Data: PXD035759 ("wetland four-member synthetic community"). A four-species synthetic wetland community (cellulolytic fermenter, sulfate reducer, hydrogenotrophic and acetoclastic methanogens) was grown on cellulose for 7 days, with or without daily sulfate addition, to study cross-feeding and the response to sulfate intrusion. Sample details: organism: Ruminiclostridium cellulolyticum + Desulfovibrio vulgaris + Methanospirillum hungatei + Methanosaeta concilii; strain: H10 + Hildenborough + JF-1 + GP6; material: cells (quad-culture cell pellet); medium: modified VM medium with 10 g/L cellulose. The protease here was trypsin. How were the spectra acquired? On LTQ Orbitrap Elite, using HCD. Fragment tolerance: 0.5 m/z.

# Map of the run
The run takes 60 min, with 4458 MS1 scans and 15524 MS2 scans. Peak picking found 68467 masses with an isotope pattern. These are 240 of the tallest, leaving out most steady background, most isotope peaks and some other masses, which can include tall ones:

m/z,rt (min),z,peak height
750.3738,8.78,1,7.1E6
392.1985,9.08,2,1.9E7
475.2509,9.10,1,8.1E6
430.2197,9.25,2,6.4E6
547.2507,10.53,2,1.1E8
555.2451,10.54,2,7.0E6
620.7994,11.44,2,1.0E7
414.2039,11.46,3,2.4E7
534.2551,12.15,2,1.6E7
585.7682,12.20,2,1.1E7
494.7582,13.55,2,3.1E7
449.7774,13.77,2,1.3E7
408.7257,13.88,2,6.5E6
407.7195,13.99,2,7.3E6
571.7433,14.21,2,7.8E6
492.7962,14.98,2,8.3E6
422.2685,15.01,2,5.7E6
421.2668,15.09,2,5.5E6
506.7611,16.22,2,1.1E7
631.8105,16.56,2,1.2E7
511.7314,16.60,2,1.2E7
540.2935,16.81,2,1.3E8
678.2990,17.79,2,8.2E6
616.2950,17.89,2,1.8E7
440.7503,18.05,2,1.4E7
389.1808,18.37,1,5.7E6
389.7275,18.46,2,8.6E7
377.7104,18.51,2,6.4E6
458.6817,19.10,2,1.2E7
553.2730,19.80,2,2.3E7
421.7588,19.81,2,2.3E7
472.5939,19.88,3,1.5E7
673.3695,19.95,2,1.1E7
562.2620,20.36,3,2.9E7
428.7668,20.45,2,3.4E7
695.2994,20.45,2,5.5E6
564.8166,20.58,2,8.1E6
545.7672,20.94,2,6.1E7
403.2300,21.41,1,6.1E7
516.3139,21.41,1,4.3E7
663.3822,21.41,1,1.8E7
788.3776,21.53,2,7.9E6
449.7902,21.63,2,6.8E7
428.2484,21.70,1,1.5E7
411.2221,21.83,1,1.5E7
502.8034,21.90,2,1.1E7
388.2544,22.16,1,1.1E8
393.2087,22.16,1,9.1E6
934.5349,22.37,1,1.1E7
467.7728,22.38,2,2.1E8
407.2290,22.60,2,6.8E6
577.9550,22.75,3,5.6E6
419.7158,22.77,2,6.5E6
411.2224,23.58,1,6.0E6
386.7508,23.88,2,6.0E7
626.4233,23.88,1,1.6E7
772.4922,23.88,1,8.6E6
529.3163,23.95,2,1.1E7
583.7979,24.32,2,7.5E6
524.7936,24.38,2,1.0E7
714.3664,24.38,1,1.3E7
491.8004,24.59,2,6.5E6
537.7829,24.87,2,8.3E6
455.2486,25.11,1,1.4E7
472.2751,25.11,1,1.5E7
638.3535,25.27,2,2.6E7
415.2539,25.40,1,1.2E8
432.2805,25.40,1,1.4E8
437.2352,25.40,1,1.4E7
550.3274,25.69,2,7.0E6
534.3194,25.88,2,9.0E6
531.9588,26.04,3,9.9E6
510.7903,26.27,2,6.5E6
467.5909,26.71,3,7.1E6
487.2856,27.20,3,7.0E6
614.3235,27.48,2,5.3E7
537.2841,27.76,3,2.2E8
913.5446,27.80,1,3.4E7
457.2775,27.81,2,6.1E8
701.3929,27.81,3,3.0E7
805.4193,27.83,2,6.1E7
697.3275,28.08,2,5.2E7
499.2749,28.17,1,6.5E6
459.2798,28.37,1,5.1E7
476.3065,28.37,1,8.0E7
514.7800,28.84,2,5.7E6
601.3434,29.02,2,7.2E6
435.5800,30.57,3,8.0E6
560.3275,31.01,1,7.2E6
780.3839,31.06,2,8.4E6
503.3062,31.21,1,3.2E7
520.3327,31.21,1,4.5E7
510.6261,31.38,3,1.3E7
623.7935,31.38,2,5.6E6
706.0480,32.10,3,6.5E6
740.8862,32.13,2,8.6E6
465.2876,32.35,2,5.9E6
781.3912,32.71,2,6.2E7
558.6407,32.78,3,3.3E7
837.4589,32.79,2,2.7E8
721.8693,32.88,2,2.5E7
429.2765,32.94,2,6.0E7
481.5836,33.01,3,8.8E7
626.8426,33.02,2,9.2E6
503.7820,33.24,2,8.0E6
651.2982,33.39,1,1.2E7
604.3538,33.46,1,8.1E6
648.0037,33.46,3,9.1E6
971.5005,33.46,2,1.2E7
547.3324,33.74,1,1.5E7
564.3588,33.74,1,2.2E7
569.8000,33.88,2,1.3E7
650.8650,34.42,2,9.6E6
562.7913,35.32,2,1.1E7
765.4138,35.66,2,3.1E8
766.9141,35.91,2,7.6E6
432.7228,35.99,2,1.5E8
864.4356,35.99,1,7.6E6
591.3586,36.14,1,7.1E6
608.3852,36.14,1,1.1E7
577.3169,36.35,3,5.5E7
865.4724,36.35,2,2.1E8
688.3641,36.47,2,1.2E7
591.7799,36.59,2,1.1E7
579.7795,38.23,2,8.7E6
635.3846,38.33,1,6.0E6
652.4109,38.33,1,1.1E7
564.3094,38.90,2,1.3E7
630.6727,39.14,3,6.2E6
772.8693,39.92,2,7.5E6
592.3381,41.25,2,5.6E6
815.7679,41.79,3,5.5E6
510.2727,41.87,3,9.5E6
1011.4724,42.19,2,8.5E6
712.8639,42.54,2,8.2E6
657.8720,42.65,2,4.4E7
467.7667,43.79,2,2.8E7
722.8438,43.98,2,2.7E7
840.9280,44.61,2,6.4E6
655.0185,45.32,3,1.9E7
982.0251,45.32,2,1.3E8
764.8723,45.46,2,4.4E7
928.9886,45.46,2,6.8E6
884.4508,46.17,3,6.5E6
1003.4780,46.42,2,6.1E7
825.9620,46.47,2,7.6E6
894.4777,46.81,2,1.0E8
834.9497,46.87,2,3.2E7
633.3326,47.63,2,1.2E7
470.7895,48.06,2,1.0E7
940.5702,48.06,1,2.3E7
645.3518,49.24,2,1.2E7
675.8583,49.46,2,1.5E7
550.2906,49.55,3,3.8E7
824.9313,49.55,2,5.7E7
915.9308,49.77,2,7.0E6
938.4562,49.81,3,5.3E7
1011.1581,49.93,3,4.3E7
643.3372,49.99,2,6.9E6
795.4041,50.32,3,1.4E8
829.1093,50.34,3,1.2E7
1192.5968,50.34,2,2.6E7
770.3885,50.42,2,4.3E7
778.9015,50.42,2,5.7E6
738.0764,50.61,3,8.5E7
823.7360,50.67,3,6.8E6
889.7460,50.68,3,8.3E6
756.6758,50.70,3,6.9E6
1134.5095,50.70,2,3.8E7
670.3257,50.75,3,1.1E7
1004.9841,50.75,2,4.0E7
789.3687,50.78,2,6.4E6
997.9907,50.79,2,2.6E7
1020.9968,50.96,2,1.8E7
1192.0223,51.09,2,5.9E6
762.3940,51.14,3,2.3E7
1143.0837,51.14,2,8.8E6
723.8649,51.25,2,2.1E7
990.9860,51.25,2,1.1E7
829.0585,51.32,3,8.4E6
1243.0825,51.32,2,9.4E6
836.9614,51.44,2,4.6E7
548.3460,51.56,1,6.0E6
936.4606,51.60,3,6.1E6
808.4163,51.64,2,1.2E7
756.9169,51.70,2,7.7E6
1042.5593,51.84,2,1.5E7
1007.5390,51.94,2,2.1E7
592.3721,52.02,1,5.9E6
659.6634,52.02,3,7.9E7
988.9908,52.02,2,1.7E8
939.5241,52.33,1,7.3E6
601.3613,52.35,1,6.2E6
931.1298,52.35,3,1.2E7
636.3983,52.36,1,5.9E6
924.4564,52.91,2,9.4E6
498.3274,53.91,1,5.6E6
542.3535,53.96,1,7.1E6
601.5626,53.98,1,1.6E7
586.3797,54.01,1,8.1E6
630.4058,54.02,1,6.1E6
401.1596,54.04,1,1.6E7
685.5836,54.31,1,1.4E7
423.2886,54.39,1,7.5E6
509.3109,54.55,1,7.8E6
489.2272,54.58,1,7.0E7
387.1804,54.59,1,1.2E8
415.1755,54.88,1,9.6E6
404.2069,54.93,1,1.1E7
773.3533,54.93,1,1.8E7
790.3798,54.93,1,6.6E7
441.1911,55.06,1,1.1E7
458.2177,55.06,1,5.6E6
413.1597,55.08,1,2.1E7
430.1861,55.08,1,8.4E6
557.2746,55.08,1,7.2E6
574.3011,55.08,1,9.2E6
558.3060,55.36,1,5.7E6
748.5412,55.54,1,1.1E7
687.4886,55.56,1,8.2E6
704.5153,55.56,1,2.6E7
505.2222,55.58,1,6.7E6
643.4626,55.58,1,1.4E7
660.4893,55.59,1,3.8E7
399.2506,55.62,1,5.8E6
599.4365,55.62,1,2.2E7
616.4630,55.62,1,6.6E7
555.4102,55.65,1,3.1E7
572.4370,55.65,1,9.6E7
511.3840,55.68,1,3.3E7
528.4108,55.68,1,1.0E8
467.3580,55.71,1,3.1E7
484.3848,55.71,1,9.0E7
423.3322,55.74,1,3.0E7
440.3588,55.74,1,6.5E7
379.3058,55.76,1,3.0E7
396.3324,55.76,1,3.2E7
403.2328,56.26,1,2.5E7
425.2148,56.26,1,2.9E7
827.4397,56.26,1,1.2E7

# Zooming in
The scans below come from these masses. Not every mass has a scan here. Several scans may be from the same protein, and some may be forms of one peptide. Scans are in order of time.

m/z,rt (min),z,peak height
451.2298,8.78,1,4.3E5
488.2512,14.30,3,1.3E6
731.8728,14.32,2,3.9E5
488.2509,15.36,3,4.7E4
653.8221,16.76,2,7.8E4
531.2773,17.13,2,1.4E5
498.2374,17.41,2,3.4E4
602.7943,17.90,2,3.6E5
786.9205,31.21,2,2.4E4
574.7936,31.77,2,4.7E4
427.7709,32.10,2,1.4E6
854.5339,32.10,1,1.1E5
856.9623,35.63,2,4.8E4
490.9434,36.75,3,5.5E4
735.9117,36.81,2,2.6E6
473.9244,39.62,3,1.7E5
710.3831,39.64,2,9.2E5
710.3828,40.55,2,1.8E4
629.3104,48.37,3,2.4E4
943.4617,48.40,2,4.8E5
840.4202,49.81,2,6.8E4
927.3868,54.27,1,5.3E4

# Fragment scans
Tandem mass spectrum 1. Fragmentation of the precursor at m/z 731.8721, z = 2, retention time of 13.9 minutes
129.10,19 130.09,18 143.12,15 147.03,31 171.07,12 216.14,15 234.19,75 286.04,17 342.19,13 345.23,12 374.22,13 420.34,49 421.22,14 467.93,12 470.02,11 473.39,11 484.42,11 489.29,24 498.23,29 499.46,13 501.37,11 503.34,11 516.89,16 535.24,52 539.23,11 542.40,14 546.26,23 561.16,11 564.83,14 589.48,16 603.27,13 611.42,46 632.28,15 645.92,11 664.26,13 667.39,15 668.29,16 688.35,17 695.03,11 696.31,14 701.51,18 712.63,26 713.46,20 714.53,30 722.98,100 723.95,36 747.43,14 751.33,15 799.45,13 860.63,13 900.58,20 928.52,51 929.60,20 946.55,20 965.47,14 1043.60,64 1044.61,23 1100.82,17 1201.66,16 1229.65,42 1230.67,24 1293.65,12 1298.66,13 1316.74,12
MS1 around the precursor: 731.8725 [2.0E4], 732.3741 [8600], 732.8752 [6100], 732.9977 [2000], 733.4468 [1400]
Peptide: REVIITSEDGESK (0.99)
Source protein: DNA-directed RNA polymerase subunit beta' (rpoC, B8I5N3)
Peaks accounted for: y1 147.03 | y2 234.19 | y4 420.34 | y5 535.24 | y6 664.26 | y7 751.33 | y9 965.47 | y11++ 589.48 | b4 498.23 | b5 611.42 | b7 799.45 | b8 928.52 | b9 1043.60 | b11 1229.65 | b12 1316.74 | y2-H2O 216.14 | y3-H2O 345.23 | b12-H2O 1298.66 | a8 900.58 | a11 1201.66 | y1-H2O or a1 129.10 | p-H2O++ 722.98 | y4 M+1 421.22 | b8 M+1 929.60 | b9 M+1 1044.61 | b11 M+1 1230.67

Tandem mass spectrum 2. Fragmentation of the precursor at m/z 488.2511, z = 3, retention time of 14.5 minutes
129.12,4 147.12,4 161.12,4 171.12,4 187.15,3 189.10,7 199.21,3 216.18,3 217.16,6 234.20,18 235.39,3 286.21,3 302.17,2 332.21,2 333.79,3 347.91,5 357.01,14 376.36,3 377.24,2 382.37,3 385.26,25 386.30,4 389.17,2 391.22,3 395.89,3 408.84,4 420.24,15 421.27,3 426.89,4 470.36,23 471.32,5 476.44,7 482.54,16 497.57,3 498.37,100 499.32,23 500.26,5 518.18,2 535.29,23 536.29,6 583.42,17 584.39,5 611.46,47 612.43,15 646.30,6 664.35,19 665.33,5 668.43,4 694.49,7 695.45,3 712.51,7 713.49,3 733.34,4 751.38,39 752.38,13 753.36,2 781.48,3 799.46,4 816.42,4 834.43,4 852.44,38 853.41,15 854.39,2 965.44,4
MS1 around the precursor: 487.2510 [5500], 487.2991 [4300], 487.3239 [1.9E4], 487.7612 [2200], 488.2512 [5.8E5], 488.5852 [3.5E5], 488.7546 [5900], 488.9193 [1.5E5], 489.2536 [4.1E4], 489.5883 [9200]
Same neutral mass as scan 1, at another charge. Shared peaks include scan 1's b7, y1, y2, y4, y5, y6, y7 and y9.
Peptide: REVIITSEDGESK (0.99)
Source protein: DNA-directed RNA polymerase subunit beta' (rpoC, B8I5N3)
Peaks accounted for: y1 147.12 | y2 234.20 | y4 420.24 | y5 535.29 | y6 664.35 | y7 751.38 | y7++ 376.36 | y8 852.44 | y8++ 426.89 | y9 965.44 | b2 286.21 | b3 385.26 | b4 498.37 | b5 611.46 | b6 712.51 | b6++ 357.01 | b7 799.46 | y2-H2O 216.18 | y2-NH3 217.16 | y6-H2O 646.30 | y7-H2O 733.34 | y8-H2O 834.43 | b6-H2O 694.49 | b7-H2O 781.48 | a4 470.36 | a5 583.42 | p-H2O+++ 482.54 | b3 M+1 386.30 | y4 M+1 421.27 | b4 M+1 499.32 | y5 M+1 536.29 | b5 M+1 612.43 | y6 M+1 665.33 | b6 M+1 713.49 | y7 M+1 752.38 | y8 M+1 853.41

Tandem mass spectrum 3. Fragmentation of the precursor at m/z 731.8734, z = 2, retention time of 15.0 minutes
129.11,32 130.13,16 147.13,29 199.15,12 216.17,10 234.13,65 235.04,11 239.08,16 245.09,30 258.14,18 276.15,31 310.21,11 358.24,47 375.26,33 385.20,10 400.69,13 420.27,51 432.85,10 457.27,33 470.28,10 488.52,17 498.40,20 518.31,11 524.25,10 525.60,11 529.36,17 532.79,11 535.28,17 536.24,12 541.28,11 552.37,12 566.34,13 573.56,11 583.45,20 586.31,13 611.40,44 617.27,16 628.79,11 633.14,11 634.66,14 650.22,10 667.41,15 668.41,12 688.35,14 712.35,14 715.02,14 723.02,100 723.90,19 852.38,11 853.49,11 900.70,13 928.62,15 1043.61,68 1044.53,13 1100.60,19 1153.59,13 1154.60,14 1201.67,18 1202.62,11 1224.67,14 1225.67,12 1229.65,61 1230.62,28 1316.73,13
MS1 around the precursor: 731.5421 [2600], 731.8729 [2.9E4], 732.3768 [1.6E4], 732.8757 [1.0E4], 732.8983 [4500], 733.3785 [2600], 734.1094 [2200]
The same neutral mass as scan 2, in a different charge state and at about the same time. Shared peaks include scan 2's b4, b5, b6, y1, y2, y4, y5 and y8.
Peptide: REVIITSEDGESK (0.99)
Source protein: DNA-directed RNA polymerase subunit beta' (rpoC, B8I5N3)
Peaks accounted for: y1 147.13 | y2 234.13 | y4 420.27 | y5 535.28 | y8 852.38 | b3 385.20 | b4 498.40 | b5 611.40 | b6 712.35 | b8 928.62 | b9 1043.61 | b10 1100.60 | b11 1229.65 | b12 1316.73 | y2-H2O 216.17 | a1 129.11 | a2 258.14 | a4 470.28 | a5 583.45 | a11 1201.67 | p-H2O++ 723.02 | b9 M+1 1044.53 | b11 M+1 1230.62

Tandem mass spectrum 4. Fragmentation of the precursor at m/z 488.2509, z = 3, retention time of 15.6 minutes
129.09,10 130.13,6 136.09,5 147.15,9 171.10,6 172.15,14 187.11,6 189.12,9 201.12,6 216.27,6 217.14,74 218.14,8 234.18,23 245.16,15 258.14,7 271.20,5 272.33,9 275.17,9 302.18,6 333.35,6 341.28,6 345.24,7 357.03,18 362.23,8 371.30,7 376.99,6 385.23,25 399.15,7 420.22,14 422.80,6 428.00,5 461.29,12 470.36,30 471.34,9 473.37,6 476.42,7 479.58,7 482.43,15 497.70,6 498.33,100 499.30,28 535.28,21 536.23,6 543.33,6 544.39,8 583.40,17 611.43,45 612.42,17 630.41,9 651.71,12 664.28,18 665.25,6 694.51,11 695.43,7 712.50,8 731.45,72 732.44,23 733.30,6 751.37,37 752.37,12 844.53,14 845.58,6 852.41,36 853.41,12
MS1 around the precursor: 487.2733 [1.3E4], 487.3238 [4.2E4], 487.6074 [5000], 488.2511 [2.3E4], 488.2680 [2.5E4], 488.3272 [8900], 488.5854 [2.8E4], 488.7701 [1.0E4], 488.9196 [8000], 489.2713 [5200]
Same precursor as scan 2. Recurring here: that scan's b6++, y1, y2, y4, y5, y6, y7 and y8.
Peptide: REVIITSEDGESK (0.99)
Source protein: DNA-directed RNA polymerase subunit beta' (rpoC, B8I5N3)
Peaks accounted for: y1 147.15 | y2 234.18 | y4 420.22 | y5 535.28 | y6 664.28 | y7 751.37 | y8 852.41 | b3 385.23 | b4 498.33 | b5 611.43 | b6 712.50 | b6++ 357.03 | y2-NH3 217.14 | y3-H2O 345.24 | b6-H2O 694.51 | a2 258.14 | a4 470.36 | a5 583.40 | a1 or y1-H2O 129.09 | p-H2O+++ 482.43 | b4 M+1 499.30 | y5 M+1 536.23 | b5 M+1 612.42 | y6 M+1 665.25 | y7 M+1 752.37 | y8 M+1 853.41

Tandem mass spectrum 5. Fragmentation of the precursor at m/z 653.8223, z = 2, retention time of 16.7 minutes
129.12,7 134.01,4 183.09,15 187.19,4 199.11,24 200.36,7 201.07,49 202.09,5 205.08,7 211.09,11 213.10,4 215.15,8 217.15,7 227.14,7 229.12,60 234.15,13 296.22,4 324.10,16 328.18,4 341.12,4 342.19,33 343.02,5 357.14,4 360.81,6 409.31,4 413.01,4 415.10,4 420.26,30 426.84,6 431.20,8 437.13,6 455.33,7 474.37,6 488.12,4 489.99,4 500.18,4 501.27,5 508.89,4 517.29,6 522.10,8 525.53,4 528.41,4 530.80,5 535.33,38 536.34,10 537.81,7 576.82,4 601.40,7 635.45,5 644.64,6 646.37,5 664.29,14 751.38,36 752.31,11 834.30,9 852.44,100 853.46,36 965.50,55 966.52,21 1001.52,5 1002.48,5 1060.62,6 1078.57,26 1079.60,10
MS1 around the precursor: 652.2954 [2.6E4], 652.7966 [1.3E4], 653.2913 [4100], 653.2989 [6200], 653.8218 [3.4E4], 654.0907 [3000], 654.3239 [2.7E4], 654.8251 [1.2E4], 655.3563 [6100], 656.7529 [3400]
Compared with scan 1, this peptide measures about 156.10 Da lighter. The peaks in common include that scan's y2, y4, y5, y6, y7 and y9. Moved by the same mass: scan 1's b4 to 342.19 (b3 here), b5 to 455.33 (b4 here).
Peptide: EVIITSEDGESK (0.99)
Source protein: DNA-directed RNA polymerase subunit beta' (rpoC, B8I5N3)
Peaks accounted for: y2 234.15 | y4 420.26 | y5 535.33 | y6 664.29 | y7 751.38 | y8 852.44 | y8++ 426.84 | y9 965.50 | y10 1078.57 | b2 229.12 | b3 342.19 | b4 455.33 | y1-H2O 129.12 | y2-NH3 217.15 | y5-H2O 517.29 | y6-H2O 646.37 | y8-H2O 834.30 | y10-H2O 1060.62 | b2-H2O 211.09 | a2 201.07 | a5 528.41 | y5 M+1 536.34 | y7 M+1 752.31 | y8 M+1 853.46 | y9 M+1 966.52 | y10 M+1 1079.60

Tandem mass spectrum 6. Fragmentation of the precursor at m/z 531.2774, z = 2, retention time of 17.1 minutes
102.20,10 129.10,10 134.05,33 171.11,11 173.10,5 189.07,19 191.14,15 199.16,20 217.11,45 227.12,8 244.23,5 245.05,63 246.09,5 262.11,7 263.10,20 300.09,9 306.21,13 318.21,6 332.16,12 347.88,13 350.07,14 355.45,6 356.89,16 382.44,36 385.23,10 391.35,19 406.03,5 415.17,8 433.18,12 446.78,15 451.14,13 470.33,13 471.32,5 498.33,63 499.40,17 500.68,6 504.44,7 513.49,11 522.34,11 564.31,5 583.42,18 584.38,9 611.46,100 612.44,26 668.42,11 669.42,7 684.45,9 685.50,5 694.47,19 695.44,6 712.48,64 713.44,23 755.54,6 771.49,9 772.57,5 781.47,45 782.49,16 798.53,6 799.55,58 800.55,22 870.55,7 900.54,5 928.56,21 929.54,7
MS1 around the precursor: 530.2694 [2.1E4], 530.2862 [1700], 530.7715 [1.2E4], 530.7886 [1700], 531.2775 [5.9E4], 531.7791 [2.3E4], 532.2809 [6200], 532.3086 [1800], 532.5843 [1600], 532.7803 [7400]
Relative to scan 1, this peptide measures about 401.19 Da lighter. The peaks in common include scan 1's b4, b5, b7 and b8. Moved by the same mass: that scan's y5 to 134.05 (y1 here), y6 to 263.10 (y2 here), y7 to 350.07 (y3 here), y9 to 564.31 (y5 here).
Peptide: REVIITSED (0.99)
Source protein: DNA-directed RNA polymerase subunit beta' (rpoC, B8I5N3)
Peaks accounted for: y1 134.05 | y2 263.10 | y3 350.07 | y4 451.14 | y5 564.31 | b3 385.23 | b4 498.33 | b5 611.46 | b5++ 306.21 | b6 712.48 | b6++ 356.89 | b7 799.55 | b8 928.56 | y3-H2O 332.16 | y4-H2O 433.18 | b6-H2O 694.47 | b7-H2O 781.47 | a1 129.10 | a4 470.33 | a5 583.42 | a6 684.45 | a7 771.49 | a8 900.54 | p-H2O++ 522.34 | b4 M+1 499.40 | b5 M+1 612.44 | b6 M+1 713.44 | b7 M+1 800.55 | b8 M+1 929.54

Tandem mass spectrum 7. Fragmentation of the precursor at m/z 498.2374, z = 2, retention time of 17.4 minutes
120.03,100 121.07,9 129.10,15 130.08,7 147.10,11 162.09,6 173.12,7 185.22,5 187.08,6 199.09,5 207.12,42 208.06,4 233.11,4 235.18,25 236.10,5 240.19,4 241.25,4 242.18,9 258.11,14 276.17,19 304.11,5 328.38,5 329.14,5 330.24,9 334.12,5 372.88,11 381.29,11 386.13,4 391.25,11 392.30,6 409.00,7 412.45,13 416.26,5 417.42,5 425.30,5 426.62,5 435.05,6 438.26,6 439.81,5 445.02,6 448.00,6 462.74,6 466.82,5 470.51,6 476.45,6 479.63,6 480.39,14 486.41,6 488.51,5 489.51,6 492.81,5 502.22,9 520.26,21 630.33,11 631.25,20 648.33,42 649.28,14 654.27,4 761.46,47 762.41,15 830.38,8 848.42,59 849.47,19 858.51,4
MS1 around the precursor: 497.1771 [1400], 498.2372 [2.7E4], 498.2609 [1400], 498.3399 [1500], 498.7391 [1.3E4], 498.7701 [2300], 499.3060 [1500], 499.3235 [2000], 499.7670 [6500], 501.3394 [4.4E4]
Peptide: FSIQQ(deam)DEK (0.95)
Source protein: Uncharacterized protein (Ccel_1064, B8HZS3)
Peaks accounted for: y1 147.10 | y2 276.17 | y3 391.25 | y4 520.26 | y5 648.33 | y6 761.46 | y6++ 381.29 | y7 848.42 | b2 235.18 | y1-H2O 129.10 | y2-H2O 258.11 | y4-H2O 502.22 | y5-H2O 630.33 | y5-NH3 631.25 | y7-H2O 830.38 | b3-H2O 330.24 | a2 207.12 | y5 M+1 649.28 | y6 M+1 762.41

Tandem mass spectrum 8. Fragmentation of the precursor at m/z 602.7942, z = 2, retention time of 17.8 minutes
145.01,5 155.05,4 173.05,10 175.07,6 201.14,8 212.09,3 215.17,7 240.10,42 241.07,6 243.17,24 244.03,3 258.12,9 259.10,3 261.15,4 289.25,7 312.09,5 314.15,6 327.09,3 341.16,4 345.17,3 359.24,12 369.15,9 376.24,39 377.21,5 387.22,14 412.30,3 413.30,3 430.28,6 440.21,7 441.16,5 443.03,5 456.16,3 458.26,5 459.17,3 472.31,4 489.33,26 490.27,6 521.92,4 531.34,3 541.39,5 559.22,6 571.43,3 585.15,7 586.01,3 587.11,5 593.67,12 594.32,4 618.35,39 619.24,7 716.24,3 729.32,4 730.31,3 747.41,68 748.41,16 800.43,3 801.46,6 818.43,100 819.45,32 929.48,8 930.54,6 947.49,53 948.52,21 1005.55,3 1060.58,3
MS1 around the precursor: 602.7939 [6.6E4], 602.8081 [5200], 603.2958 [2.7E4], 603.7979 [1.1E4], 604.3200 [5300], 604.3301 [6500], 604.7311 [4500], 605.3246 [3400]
Peptide: GSLEAEEISNR (0.99)
Source protein: Methyl-accepting chemotaxis sensory transducer (Ccel_1383, B8I1D9)
Peaks accounted for: y1 175.07 | y2 289.25 | y3 376.24 | y4 489.33 | y5 618.35 | y6 747.41 | y7 818.43 | y8 947.49 | y9 1060.58 | b2 145.01 | b3 258.12 | b4 387.22 | b5 458.26 | y4-NH3 472.31 | y6-H2O 729.32 | y7-H2O 800.43 | y8-H2O 929.48 | b3-H2O 240.10 | b4-H2O 369.15 | b5-H2O 440.21 | a5 430.28 | a4 or y3-NH3 359.24 | p-H2O++ 593.67 | y3 M+1 377.21 | y4 M+1 490.27 | y5 M+1 619.24 | y6 M+1 748.41 | y7 M+1 819.45 | y8 M+1 948.52

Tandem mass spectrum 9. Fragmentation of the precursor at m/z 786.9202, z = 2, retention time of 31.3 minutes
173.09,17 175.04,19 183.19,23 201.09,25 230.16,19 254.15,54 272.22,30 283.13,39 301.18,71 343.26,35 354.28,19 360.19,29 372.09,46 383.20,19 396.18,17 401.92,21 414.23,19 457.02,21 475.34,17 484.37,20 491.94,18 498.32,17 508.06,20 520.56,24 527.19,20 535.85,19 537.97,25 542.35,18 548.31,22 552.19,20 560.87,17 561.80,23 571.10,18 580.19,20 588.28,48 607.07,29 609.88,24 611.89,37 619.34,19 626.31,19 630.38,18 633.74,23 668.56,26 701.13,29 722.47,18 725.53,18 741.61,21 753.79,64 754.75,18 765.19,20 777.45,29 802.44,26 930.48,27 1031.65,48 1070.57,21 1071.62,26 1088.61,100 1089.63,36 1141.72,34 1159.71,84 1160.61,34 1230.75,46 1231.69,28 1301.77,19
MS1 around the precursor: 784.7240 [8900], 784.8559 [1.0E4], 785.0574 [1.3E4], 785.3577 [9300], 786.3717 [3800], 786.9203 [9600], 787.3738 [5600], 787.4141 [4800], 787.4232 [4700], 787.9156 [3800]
Peptide: ISAAAAGTQTILDNAR (0.99)
Source protein: Methyl-accepting chemotaxis sensory transducer (Ccel_2874, B8I868)
Peaks accounted for: y1 175.04 | y3 360.19 | y4 475.34 | y5 588.28 | y7 802.44 | y8 930.48 | y9 1031.65 | y10 1088.61 | y11 1159.71 | y12 1230.75 | y13 1301.77 | b2 201.09 | b3 272.22 | b4 343.26 | b5 414.23 | b7 542.35 | y10-NH3 1071.62 | b2-H2O 183.19 | b3-H2O 254.15 | b5-H2O 396.18 | a2 173.09 | y10-H2O or a12 1070.57 | y10 M+1 1089.63 | y11 M+1 1160.61 | y12 M+1 1231.69

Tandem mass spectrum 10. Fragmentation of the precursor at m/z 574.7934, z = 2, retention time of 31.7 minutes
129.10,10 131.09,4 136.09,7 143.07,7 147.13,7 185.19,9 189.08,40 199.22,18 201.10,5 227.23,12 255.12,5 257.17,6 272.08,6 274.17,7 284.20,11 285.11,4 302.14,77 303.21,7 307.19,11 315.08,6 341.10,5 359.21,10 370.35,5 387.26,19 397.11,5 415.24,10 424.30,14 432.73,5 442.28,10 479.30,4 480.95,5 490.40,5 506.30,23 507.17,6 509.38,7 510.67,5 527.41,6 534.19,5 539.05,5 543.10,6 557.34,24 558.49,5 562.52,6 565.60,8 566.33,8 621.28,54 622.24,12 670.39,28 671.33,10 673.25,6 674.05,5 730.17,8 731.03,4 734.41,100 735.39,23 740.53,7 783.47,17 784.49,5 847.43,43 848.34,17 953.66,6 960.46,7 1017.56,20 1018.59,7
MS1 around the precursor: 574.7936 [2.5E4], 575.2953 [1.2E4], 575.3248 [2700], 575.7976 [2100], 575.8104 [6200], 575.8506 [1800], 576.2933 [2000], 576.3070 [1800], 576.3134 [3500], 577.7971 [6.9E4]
Peptide: MGLILDM(ox)SPR (0.99)
Source protein: DNA-directed RNA polymerase subunit beta' (rpoC, B8I5N3)
Peaks accounted for: y2 272.08 | y3 359.21 | y4 506.30 | y5 621.28 | y6 734.41 | y7 847.43 | y7++ 424.30 | y8 960.46 | y8++ 480.95 | y9 1017.56 | y9++ 509.38 | b2 189.08 | b3 302.14 | b4 415.24 | y2-NH3 255.12 | b3-H2O 284.20 | a3 274.17 | a4 387.26 | p-H2O++ 565.60 | y4 M+1 507.17 | y5 M+1 622.24 | y6 M+1 735.39 | y7 M+1 848.34 | y9 M+1 1018.59

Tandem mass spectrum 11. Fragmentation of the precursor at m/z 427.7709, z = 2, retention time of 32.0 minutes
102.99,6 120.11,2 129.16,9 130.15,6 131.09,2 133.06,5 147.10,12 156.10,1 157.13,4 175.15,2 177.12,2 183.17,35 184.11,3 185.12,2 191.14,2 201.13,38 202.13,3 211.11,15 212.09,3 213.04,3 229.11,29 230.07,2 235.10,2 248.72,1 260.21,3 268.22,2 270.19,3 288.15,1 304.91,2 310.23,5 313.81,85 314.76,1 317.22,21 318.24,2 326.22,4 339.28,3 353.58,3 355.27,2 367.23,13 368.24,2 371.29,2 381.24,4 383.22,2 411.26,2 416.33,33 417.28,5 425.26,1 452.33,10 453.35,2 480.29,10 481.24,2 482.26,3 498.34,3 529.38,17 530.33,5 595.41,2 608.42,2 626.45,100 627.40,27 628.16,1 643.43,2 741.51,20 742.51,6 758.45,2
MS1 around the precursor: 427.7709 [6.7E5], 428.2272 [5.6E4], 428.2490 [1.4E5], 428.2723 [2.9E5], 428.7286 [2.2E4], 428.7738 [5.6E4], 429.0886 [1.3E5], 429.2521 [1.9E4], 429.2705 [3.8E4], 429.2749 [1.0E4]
Peptide: IDPLVGLK (0.99)
Source protein: DNA-directed RNA polymerase subunit beta' (rpoC, B8I5N3)
Peaks accounted for: y1 147.10 | y2 260.21 | y3 317.22 | y4 416.33 | y5 529.38 | y6 626.45 | y6++ 313.81 | y7 741.51 | b2 229.11 | b3 326.22 | b6 595.41 | y1-H2O 129.16 | b2-H2O 211.11 | a2 201.13 | y4 M+1 417.28 | y5 M+1 530.33 | y6 M+1 627.40 | y7 M+1 742.51

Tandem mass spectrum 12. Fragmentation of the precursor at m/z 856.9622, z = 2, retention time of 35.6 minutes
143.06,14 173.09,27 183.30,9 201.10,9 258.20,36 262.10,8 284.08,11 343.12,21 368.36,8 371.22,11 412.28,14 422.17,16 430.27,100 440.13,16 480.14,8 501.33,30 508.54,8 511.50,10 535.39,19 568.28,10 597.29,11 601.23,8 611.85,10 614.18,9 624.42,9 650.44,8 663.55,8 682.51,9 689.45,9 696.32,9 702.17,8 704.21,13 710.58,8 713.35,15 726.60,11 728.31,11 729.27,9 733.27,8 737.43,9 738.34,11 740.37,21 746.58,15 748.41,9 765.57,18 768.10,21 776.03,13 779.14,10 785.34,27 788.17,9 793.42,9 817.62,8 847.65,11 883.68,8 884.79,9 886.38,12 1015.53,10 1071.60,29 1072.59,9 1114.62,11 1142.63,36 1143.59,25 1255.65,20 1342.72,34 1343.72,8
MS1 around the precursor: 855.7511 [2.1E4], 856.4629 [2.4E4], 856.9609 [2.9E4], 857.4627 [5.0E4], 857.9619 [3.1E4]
Peptide: SIGISIAGQTGNLAPADK (0.99)
Source protein: Pyrimidine-nucleoside phosphorylase (Ccel_1750, B8I2V8)
Peaks accounted for: y2 262.10 | y4 430.27 | y5 501.33 | y8 785.34 | y9 886.38 | y11 1071.60 | y12 1142.63 | y13 1255.65 | y14 1342.72 | b2 201.10 | b3 258.20 | b4 371.22 | y4-H2O 412.28 | y7-H2O 710.58 | b7-H2O 624.42 | a2 173.09 | y7 or y15++ 728.31 | y11 M+1 1072.59 | y12 M+1 1143.59 | y14 M+1 1343.72

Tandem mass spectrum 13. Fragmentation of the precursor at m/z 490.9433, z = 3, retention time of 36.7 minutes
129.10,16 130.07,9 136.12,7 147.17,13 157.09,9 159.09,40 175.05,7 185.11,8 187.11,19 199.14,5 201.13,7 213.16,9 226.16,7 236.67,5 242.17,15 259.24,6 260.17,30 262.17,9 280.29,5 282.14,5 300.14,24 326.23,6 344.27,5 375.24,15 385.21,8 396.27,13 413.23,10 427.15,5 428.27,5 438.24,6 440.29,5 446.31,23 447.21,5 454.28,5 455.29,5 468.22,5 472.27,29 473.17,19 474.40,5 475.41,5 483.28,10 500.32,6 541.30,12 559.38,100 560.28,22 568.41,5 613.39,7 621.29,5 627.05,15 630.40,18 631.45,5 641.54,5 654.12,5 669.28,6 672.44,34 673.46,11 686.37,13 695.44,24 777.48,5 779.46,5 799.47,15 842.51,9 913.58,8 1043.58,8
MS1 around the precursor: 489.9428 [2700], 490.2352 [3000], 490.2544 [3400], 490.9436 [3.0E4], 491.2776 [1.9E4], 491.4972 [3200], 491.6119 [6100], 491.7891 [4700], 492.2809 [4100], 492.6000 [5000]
Peptide: SVLQSGNLISPDIK (0.99)
Source protein: Uncharacterized protein (Ccel_1064, B8HZS3)
Peaks accounted for: y1 147.17 | y2 260.17 | y3 375.24 | y4 472.27 | y4++ 236.67 | y5 559.38 | y5++ 280.29 | y6 672.44 | y10 1043.58 | b2 187.11 | b3 300.14 | b7 686.37 | b8 799.47 | b10++ 500.32 | y1-H2O 129.10 | y2-H2O 242.17 | y4-H2O 454.28 | y5-H2O 541.30 | b3-H2O 282.14 | a2 159.09 | y5 M+1 560.28 | y6 M+1 673.46

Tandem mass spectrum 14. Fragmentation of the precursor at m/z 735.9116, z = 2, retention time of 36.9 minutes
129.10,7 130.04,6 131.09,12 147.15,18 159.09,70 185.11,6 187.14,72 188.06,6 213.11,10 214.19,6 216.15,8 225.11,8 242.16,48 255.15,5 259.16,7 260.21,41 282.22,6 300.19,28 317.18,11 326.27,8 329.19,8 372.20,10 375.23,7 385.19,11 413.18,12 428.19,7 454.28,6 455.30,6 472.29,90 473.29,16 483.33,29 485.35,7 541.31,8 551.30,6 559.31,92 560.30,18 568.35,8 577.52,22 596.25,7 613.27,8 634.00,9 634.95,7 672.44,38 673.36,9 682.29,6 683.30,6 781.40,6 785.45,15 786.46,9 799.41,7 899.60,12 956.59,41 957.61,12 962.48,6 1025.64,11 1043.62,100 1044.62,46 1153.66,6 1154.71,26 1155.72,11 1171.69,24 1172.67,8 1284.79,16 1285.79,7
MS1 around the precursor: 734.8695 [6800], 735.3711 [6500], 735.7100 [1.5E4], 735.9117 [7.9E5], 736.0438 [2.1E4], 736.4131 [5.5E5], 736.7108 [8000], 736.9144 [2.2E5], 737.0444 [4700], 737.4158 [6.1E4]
Same neutral mass as scan 13, at another charge and at about the same time. The peaks in common include that scan's b8, y1, y2, y3, y4, y5, y6 and y10.
Peptide: SVLQSGNLISPDIK (0.99)
Source protein: Uncharacterized protein (Ccel_1064, B8HZS3)
Peaks accounted for: y1 147.15 | y2 260.21 | y3 375.23 | y4 472.29 | y5 559.31 | y6 672.44 | y7 785.45 | y8 899.60 | y9 956.59 | y10 1043.62 | y11 1171.69 | y12 1284.79 | b2 187.14 | b3 300.19 | b4 428.19 | b8 799.41 | y1-H2O 129.10 | y2-H2O 242.16 | y4-H2O 454.28 | y5-H2O 541.31 | y10-H2O 1025.64 | y11-H2O 1153.66 | y11-NH3 1154.71 | y11-H2O++ 577.52 | y12-H2O++ 634.00 | b3-H2O 282.22 | b8-H2O 781.40 | a2 159.09 | y4 M+1 473.29 | y5 M+1 560.30 | y6 M+1 673.36 | y7 M+1 786.46 | y9 M+1 957.61 | y10 M+1 1044.62 | y11-NH3 M+1 1155.72 | y11 M+1 1172.67 | y12 M+1 1285.79

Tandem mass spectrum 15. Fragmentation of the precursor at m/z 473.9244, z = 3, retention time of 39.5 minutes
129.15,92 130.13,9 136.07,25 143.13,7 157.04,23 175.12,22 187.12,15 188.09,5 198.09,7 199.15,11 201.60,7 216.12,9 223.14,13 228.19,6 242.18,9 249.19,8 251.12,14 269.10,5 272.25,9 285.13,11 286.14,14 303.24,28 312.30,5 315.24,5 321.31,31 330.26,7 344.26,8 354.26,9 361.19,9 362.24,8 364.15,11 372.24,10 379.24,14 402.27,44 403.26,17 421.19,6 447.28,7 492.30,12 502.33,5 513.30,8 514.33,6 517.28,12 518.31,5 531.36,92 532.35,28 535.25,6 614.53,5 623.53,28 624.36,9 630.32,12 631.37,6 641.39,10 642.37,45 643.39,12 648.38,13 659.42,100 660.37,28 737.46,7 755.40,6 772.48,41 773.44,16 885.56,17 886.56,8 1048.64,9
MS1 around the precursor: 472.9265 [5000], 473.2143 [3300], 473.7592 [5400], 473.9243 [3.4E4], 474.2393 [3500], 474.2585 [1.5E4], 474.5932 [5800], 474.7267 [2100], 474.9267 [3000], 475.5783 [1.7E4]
Peptide: GVQSYLLQEVQR (0.99)
Source protein: DNA-directed RNA polymerase subunit beta' (rpoC, B8I5N3)
Peaks accounted for: y1 175.12 | y2 303.24 | y3 402.27 | y3++ 201.60 | y4 531.36 | y5 659.42 | y5++ 330.26 | y6 772.48 | y7 885.56 | y8 1048.64 | b2 157.04 | b4 372.24 | b5 535.25 | b6 648.38 | y4-H2O 513.30 | y5-H2O 641.39 | y5-NH3 642.37 | y6-NH3 755.40 | b4-H2O 354.26 | b5-H2O 517.28 | b6-H2O 630.32 | b11-H2O++ 614.53 | a2 129.15 | a4 344.26 | b3 or y2-H2O 285.13 | b11++ or y10-H2O++ 623.53 | imm(Y) 136.07 | y3 M+1 403.26 | y4 M+1 532.35 | y5-NH3 M+1 643.39 | y5 M+1 660.37 | y6 M+1 773.44 | y7 M+1 886.56

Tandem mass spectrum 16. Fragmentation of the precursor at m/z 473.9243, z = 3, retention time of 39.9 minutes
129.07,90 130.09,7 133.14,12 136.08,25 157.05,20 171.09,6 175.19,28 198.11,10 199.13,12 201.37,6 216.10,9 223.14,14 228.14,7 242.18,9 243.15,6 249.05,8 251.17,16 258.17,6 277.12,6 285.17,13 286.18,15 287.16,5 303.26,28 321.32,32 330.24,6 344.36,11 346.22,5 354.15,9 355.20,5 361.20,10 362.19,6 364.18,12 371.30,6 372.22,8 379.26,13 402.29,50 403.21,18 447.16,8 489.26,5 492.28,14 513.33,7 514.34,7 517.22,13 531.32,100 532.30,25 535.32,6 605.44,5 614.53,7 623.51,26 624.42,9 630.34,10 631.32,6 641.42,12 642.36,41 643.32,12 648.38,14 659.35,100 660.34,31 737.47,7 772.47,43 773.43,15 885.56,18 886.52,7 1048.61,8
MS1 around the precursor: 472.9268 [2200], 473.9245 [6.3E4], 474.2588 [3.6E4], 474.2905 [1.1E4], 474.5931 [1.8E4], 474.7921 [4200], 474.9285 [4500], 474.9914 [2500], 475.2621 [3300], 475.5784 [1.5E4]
Same precursor as scan 15 and at about the same time. Recurring here: that scan's y2, y3, y4, y5, y5++, y6, y7 and y8.
Peptide: GVQSYLLQEVQR (0.99)
Source protein: DNA-directed RNA polymerase subunit beta' (rpoC, B8I5N3)
Peaks accounted for: y1 175.19 | y2 303.26 | y3 402.29 | y4 531.32 | y5 659.35 | y5++ 330.24 | y6 772.47 | y7 885.56 | y8 1048.61 | b2 157.05 | b3 285.17 | b4 372.22 | b5 535.32 | b6 648.38 | y2-NH3 286.18 | y4-H2O 513.33 | y5-H2O 641.42 | y5-NH3 642.36 | b4-H2O 354.15 | b5-H2O 517.22 | b6-H2O 630.34 | b11-H2O++ 614.53 | a2 129.07 | b11++ or y10-H2O++ 623.51 | imm(Y) 136.08 | y3 M+1 403.21 | y4 M+1 532.30 | y5-NH3 M+1 643.32 | y5 M+1 660.34 | y6 M+1 773.43 | y7 M+1 886.52

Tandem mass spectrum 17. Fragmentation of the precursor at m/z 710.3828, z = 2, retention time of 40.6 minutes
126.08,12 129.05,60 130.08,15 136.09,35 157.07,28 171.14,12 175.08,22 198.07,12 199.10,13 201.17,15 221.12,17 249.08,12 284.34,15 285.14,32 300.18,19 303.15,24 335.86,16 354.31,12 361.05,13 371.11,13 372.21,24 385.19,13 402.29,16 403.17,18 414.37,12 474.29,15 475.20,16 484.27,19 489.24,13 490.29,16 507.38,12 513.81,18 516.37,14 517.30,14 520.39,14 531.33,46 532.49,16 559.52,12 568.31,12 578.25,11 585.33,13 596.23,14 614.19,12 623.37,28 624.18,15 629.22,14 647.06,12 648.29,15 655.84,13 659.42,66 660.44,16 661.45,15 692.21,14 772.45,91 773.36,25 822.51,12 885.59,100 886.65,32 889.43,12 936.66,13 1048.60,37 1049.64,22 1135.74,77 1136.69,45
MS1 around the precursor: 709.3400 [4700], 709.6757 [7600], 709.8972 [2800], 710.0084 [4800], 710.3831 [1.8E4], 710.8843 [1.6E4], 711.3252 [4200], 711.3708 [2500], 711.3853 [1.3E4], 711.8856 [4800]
Same neutral mass as scan 16, at another charge. Recurring here: scan 16's y1, y2, y3, y4, y5, y6, y7 and y8.
Peptide: GVQSYLLQEVQR (0.99)
Source protein: DNA-directed RNA polymerase subunit beta' (rpoC, B8I5N3)
Peaks accounted for: y1 175.08 | y2 303.15 | y3 402.29 | y4 531.33 | y5 659.42 | y6 772.45 | y7 885.59 | y8 1048.60 | y9 1135.74 | y9++ 568.31 | b2 157.07 | b3 285.14 | b4 372.21 | b6 648.29 | b8 889.43 | y3-NH3 385.19 | b5-H2O 517.30 | a2 129.05 | imm(Y) 136.09 | y4 M+1 532.49 | y5 M+1 660.44 | y6 M+1 773.36 | y7 M+1 886.65 | y8 M+1 1049.64 | y9 M+1 1136.69

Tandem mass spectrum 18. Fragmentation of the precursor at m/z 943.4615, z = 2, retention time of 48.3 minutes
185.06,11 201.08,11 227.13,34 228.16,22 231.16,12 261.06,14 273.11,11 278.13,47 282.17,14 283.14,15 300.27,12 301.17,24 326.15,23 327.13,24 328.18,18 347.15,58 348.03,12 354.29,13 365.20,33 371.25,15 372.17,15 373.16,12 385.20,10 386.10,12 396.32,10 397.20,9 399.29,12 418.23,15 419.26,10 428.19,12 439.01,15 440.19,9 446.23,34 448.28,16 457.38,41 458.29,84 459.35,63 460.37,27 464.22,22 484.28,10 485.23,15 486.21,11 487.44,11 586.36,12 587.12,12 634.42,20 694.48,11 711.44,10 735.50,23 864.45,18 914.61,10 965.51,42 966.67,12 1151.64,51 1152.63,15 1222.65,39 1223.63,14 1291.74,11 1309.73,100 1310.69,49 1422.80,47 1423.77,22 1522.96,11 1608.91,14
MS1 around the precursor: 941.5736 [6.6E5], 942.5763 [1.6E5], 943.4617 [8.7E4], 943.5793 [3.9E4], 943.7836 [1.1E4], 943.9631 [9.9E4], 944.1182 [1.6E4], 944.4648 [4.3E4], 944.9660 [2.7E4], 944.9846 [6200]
Peptide: YNSVISAWTETGESITK (0.99)
Source protein: DNA-directed RNA polymerase subunit beta' (rpoC, B8I5N3)
Peaks accounted for: y4 448.28 | y6 634.42 | y8 864.45 | y9 965.51 | y10 1151.64 | y11 1222.65 | y12 1309.73 | y13 1422.80 | y15 1608.91 | b2 278.13 | b3 365.20 | b4 464.22 | y2-NH3 231.16 | b3-H2O 347.15 | b4-H2O 446.23 | y7 or b7 735.50 | b12-H2O or y12-H2O 1291.74 | y9 M+1 966.67 | y10 M+1 1152.63 | y11 M+1 1223.63 | y12 M+1 1310.69 | y13 M+1 1423.77

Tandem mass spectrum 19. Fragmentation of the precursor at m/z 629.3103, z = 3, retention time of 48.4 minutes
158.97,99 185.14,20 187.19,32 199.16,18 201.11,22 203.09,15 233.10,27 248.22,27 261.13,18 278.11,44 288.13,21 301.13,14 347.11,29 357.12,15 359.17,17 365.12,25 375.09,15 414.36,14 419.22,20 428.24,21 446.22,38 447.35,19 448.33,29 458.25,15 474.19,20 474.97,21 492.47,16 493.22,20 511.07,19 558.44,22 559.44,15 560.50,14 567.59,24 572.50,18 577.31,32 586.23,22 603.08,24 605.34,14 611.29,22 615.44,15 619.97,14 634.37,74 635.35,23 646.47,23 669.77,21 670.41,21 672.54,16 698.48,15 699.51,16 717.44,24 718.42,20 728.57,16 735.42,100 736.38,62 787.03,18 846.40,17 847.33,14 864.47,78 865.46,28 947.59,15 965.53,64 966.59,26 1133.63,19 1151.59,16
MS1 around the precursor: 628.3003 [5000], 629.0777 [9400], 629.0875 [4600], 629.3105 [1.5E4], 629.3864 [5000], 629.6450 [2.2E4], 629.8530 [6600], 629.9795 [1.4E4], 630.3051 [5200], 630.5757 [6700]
Same neutral mass as scan 18, at another charge and at about the same time. The peaks in common include that scan's b2, b3, y4, y6, y8 and y9.
Peptide: YNSVISAWTETGESITK (0.99)
Source protein: DNA-directed RNA polymerase subunit beta' (rpoC, B8I5N3)
Peaks accounted for: y2 248.22 | y4 448.33 | y6 634.37 | y8 864.47 | y9 965.53 | b2 278.11 | b3 365.12 | b2-NH3 261.13 | b4-H2O 446.22 | y5 or b5 577.31 | y7-H2O or b7-H2O 717.44 | y7 or b7 735.42 | y10-H2O or b10-H2O 1133.63 | y10 or b10 1151.59 | imm(W) 158.97 | y6 M+1 635.35 | y8 M+1 865.46 | y9 M+1 966.59

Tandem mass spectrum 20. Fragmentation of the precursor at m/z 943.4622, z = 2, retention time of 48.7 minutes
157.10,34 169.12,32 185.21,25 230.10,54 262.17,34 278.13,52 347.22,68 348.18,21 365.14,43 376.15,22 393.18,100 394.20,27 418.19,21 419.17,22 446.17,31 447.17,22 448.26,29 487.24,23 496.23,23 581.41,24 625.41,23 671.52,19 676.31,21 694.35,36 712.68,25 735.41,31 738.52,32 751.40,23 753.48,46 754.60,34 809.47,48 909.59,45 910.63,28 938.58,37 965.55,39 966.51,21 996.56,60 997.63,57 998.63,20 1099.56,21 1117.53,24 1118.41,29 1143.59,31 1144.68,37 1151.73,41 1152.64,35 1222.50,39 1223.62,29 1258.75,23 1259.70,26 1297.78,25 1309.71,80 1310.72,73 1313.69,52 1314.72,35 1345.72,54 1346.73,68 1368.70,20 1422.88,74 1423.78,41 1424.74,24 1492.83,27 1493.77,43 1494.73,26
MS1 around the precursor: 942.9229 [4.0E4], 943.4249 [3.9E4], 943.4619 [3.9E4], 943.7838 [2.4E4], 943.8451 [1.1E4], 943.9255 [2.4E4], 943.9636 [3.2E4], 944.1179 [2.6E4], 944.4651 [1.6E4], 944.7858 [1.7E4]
The same neutral mass as scan 19, at another charge and at about the same time. Recurring here: scan 19's b2, b3, y4 and y9.
Peptide: YNSVISAWTETGESITK (0.99)
Source protein: DNA-directed RNA polymerase subunit beta' (rpoC, B8I5N3)
Peaks accounted for: y4 448.26 | y9 965.55 | y10 1151.73 | y11 1222.50 | y12 1309.71 | y13 1422.88 | b2 278.13 | b3 365.14 | b3-H2O 347.22 | b4-H2O 446.17 | y7 or b7 735.41 | y9 M+1 966.51 | y10 M+1 1152.64 | y11 M+1 1223.62 | y12 M+1 1310.72 | y13 M+1 1423.78

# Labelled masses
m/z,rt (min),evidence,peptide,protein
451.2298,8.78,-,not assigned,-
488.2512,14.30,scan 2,REVIITSEDGESK,rpoC
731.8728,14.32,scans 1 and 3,REVIITSEDGESK,rpoC
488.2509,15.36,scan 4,REVIITSEDGESK,rpoC
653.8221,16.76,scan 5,EVIITSEDGESK,rpoC
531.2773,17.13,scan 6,REVIITSED,rpoC
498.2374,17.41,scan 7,FSIQQ(deam)DEK,Uncharacterized protein (B8HZS3)
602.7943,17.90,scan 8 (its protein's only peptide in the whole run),GSLEAEEISNR,Methyl-accepting chemotaxis sensory transducer (B8I1D9) (rests on one peptide)
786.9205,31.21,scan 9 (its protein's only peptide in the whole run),ISAAAAGTQTILDNAR,Methyl-accepting chemotaxis sensory transducer (B8I868) (rests on one peptide)
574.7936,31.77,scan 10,MGLILDM(ox)SPR,rpoC
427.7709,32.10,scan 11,IDPLVGLK,rpoC
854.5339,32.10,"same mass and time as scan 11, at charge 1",IDPLVGLK,rpoC
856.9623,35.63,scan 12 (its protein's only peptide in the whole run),SIGISIAGQTGNLAPADK,Pyrimidine-nucleoside phosphorylase (B8I2V8) (rests on one peptide)
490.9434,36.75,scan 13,SVLQSGNLISPDIK,Uncharacterized protein (B8HZS3)
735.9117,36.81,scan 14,SVLQSGNLISPDIK,Uncharacterized protein (B8HZS3)
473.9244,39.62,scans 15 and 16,GVQSYLLQEVQR,rpoC
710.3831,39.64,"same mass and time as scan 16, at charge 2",GVQSYLLQEVQR,rpoC
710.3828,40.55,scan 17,GVQSYLLQEVQR,rpoC
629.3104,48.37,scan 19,YNSVISAWTETGESITK,rpoC
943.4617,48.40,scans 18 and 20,YNSVISAWTETGESITK,rpoC
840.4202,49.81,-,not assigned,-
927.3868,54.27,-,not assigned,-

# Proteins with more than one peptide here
- Scans 1, 2, 3, 4, 5, 6, 10, 11, 15, 16, 17, 18, 19 and 20: 7 peptides of DNA-directed RNA polymerase subunit beta' (rpoC, B8I5N3). These scans cover residues 114-123, 674-690, 967-979, 1021-1032 and 1134-1141 of its 1169 residues.
- Scans 7, 13 and 14: 2 peptides of Uncharacterized protein (Ccel_1064, B8HZS3). These scans cover residues 196-217 of its 230 residues.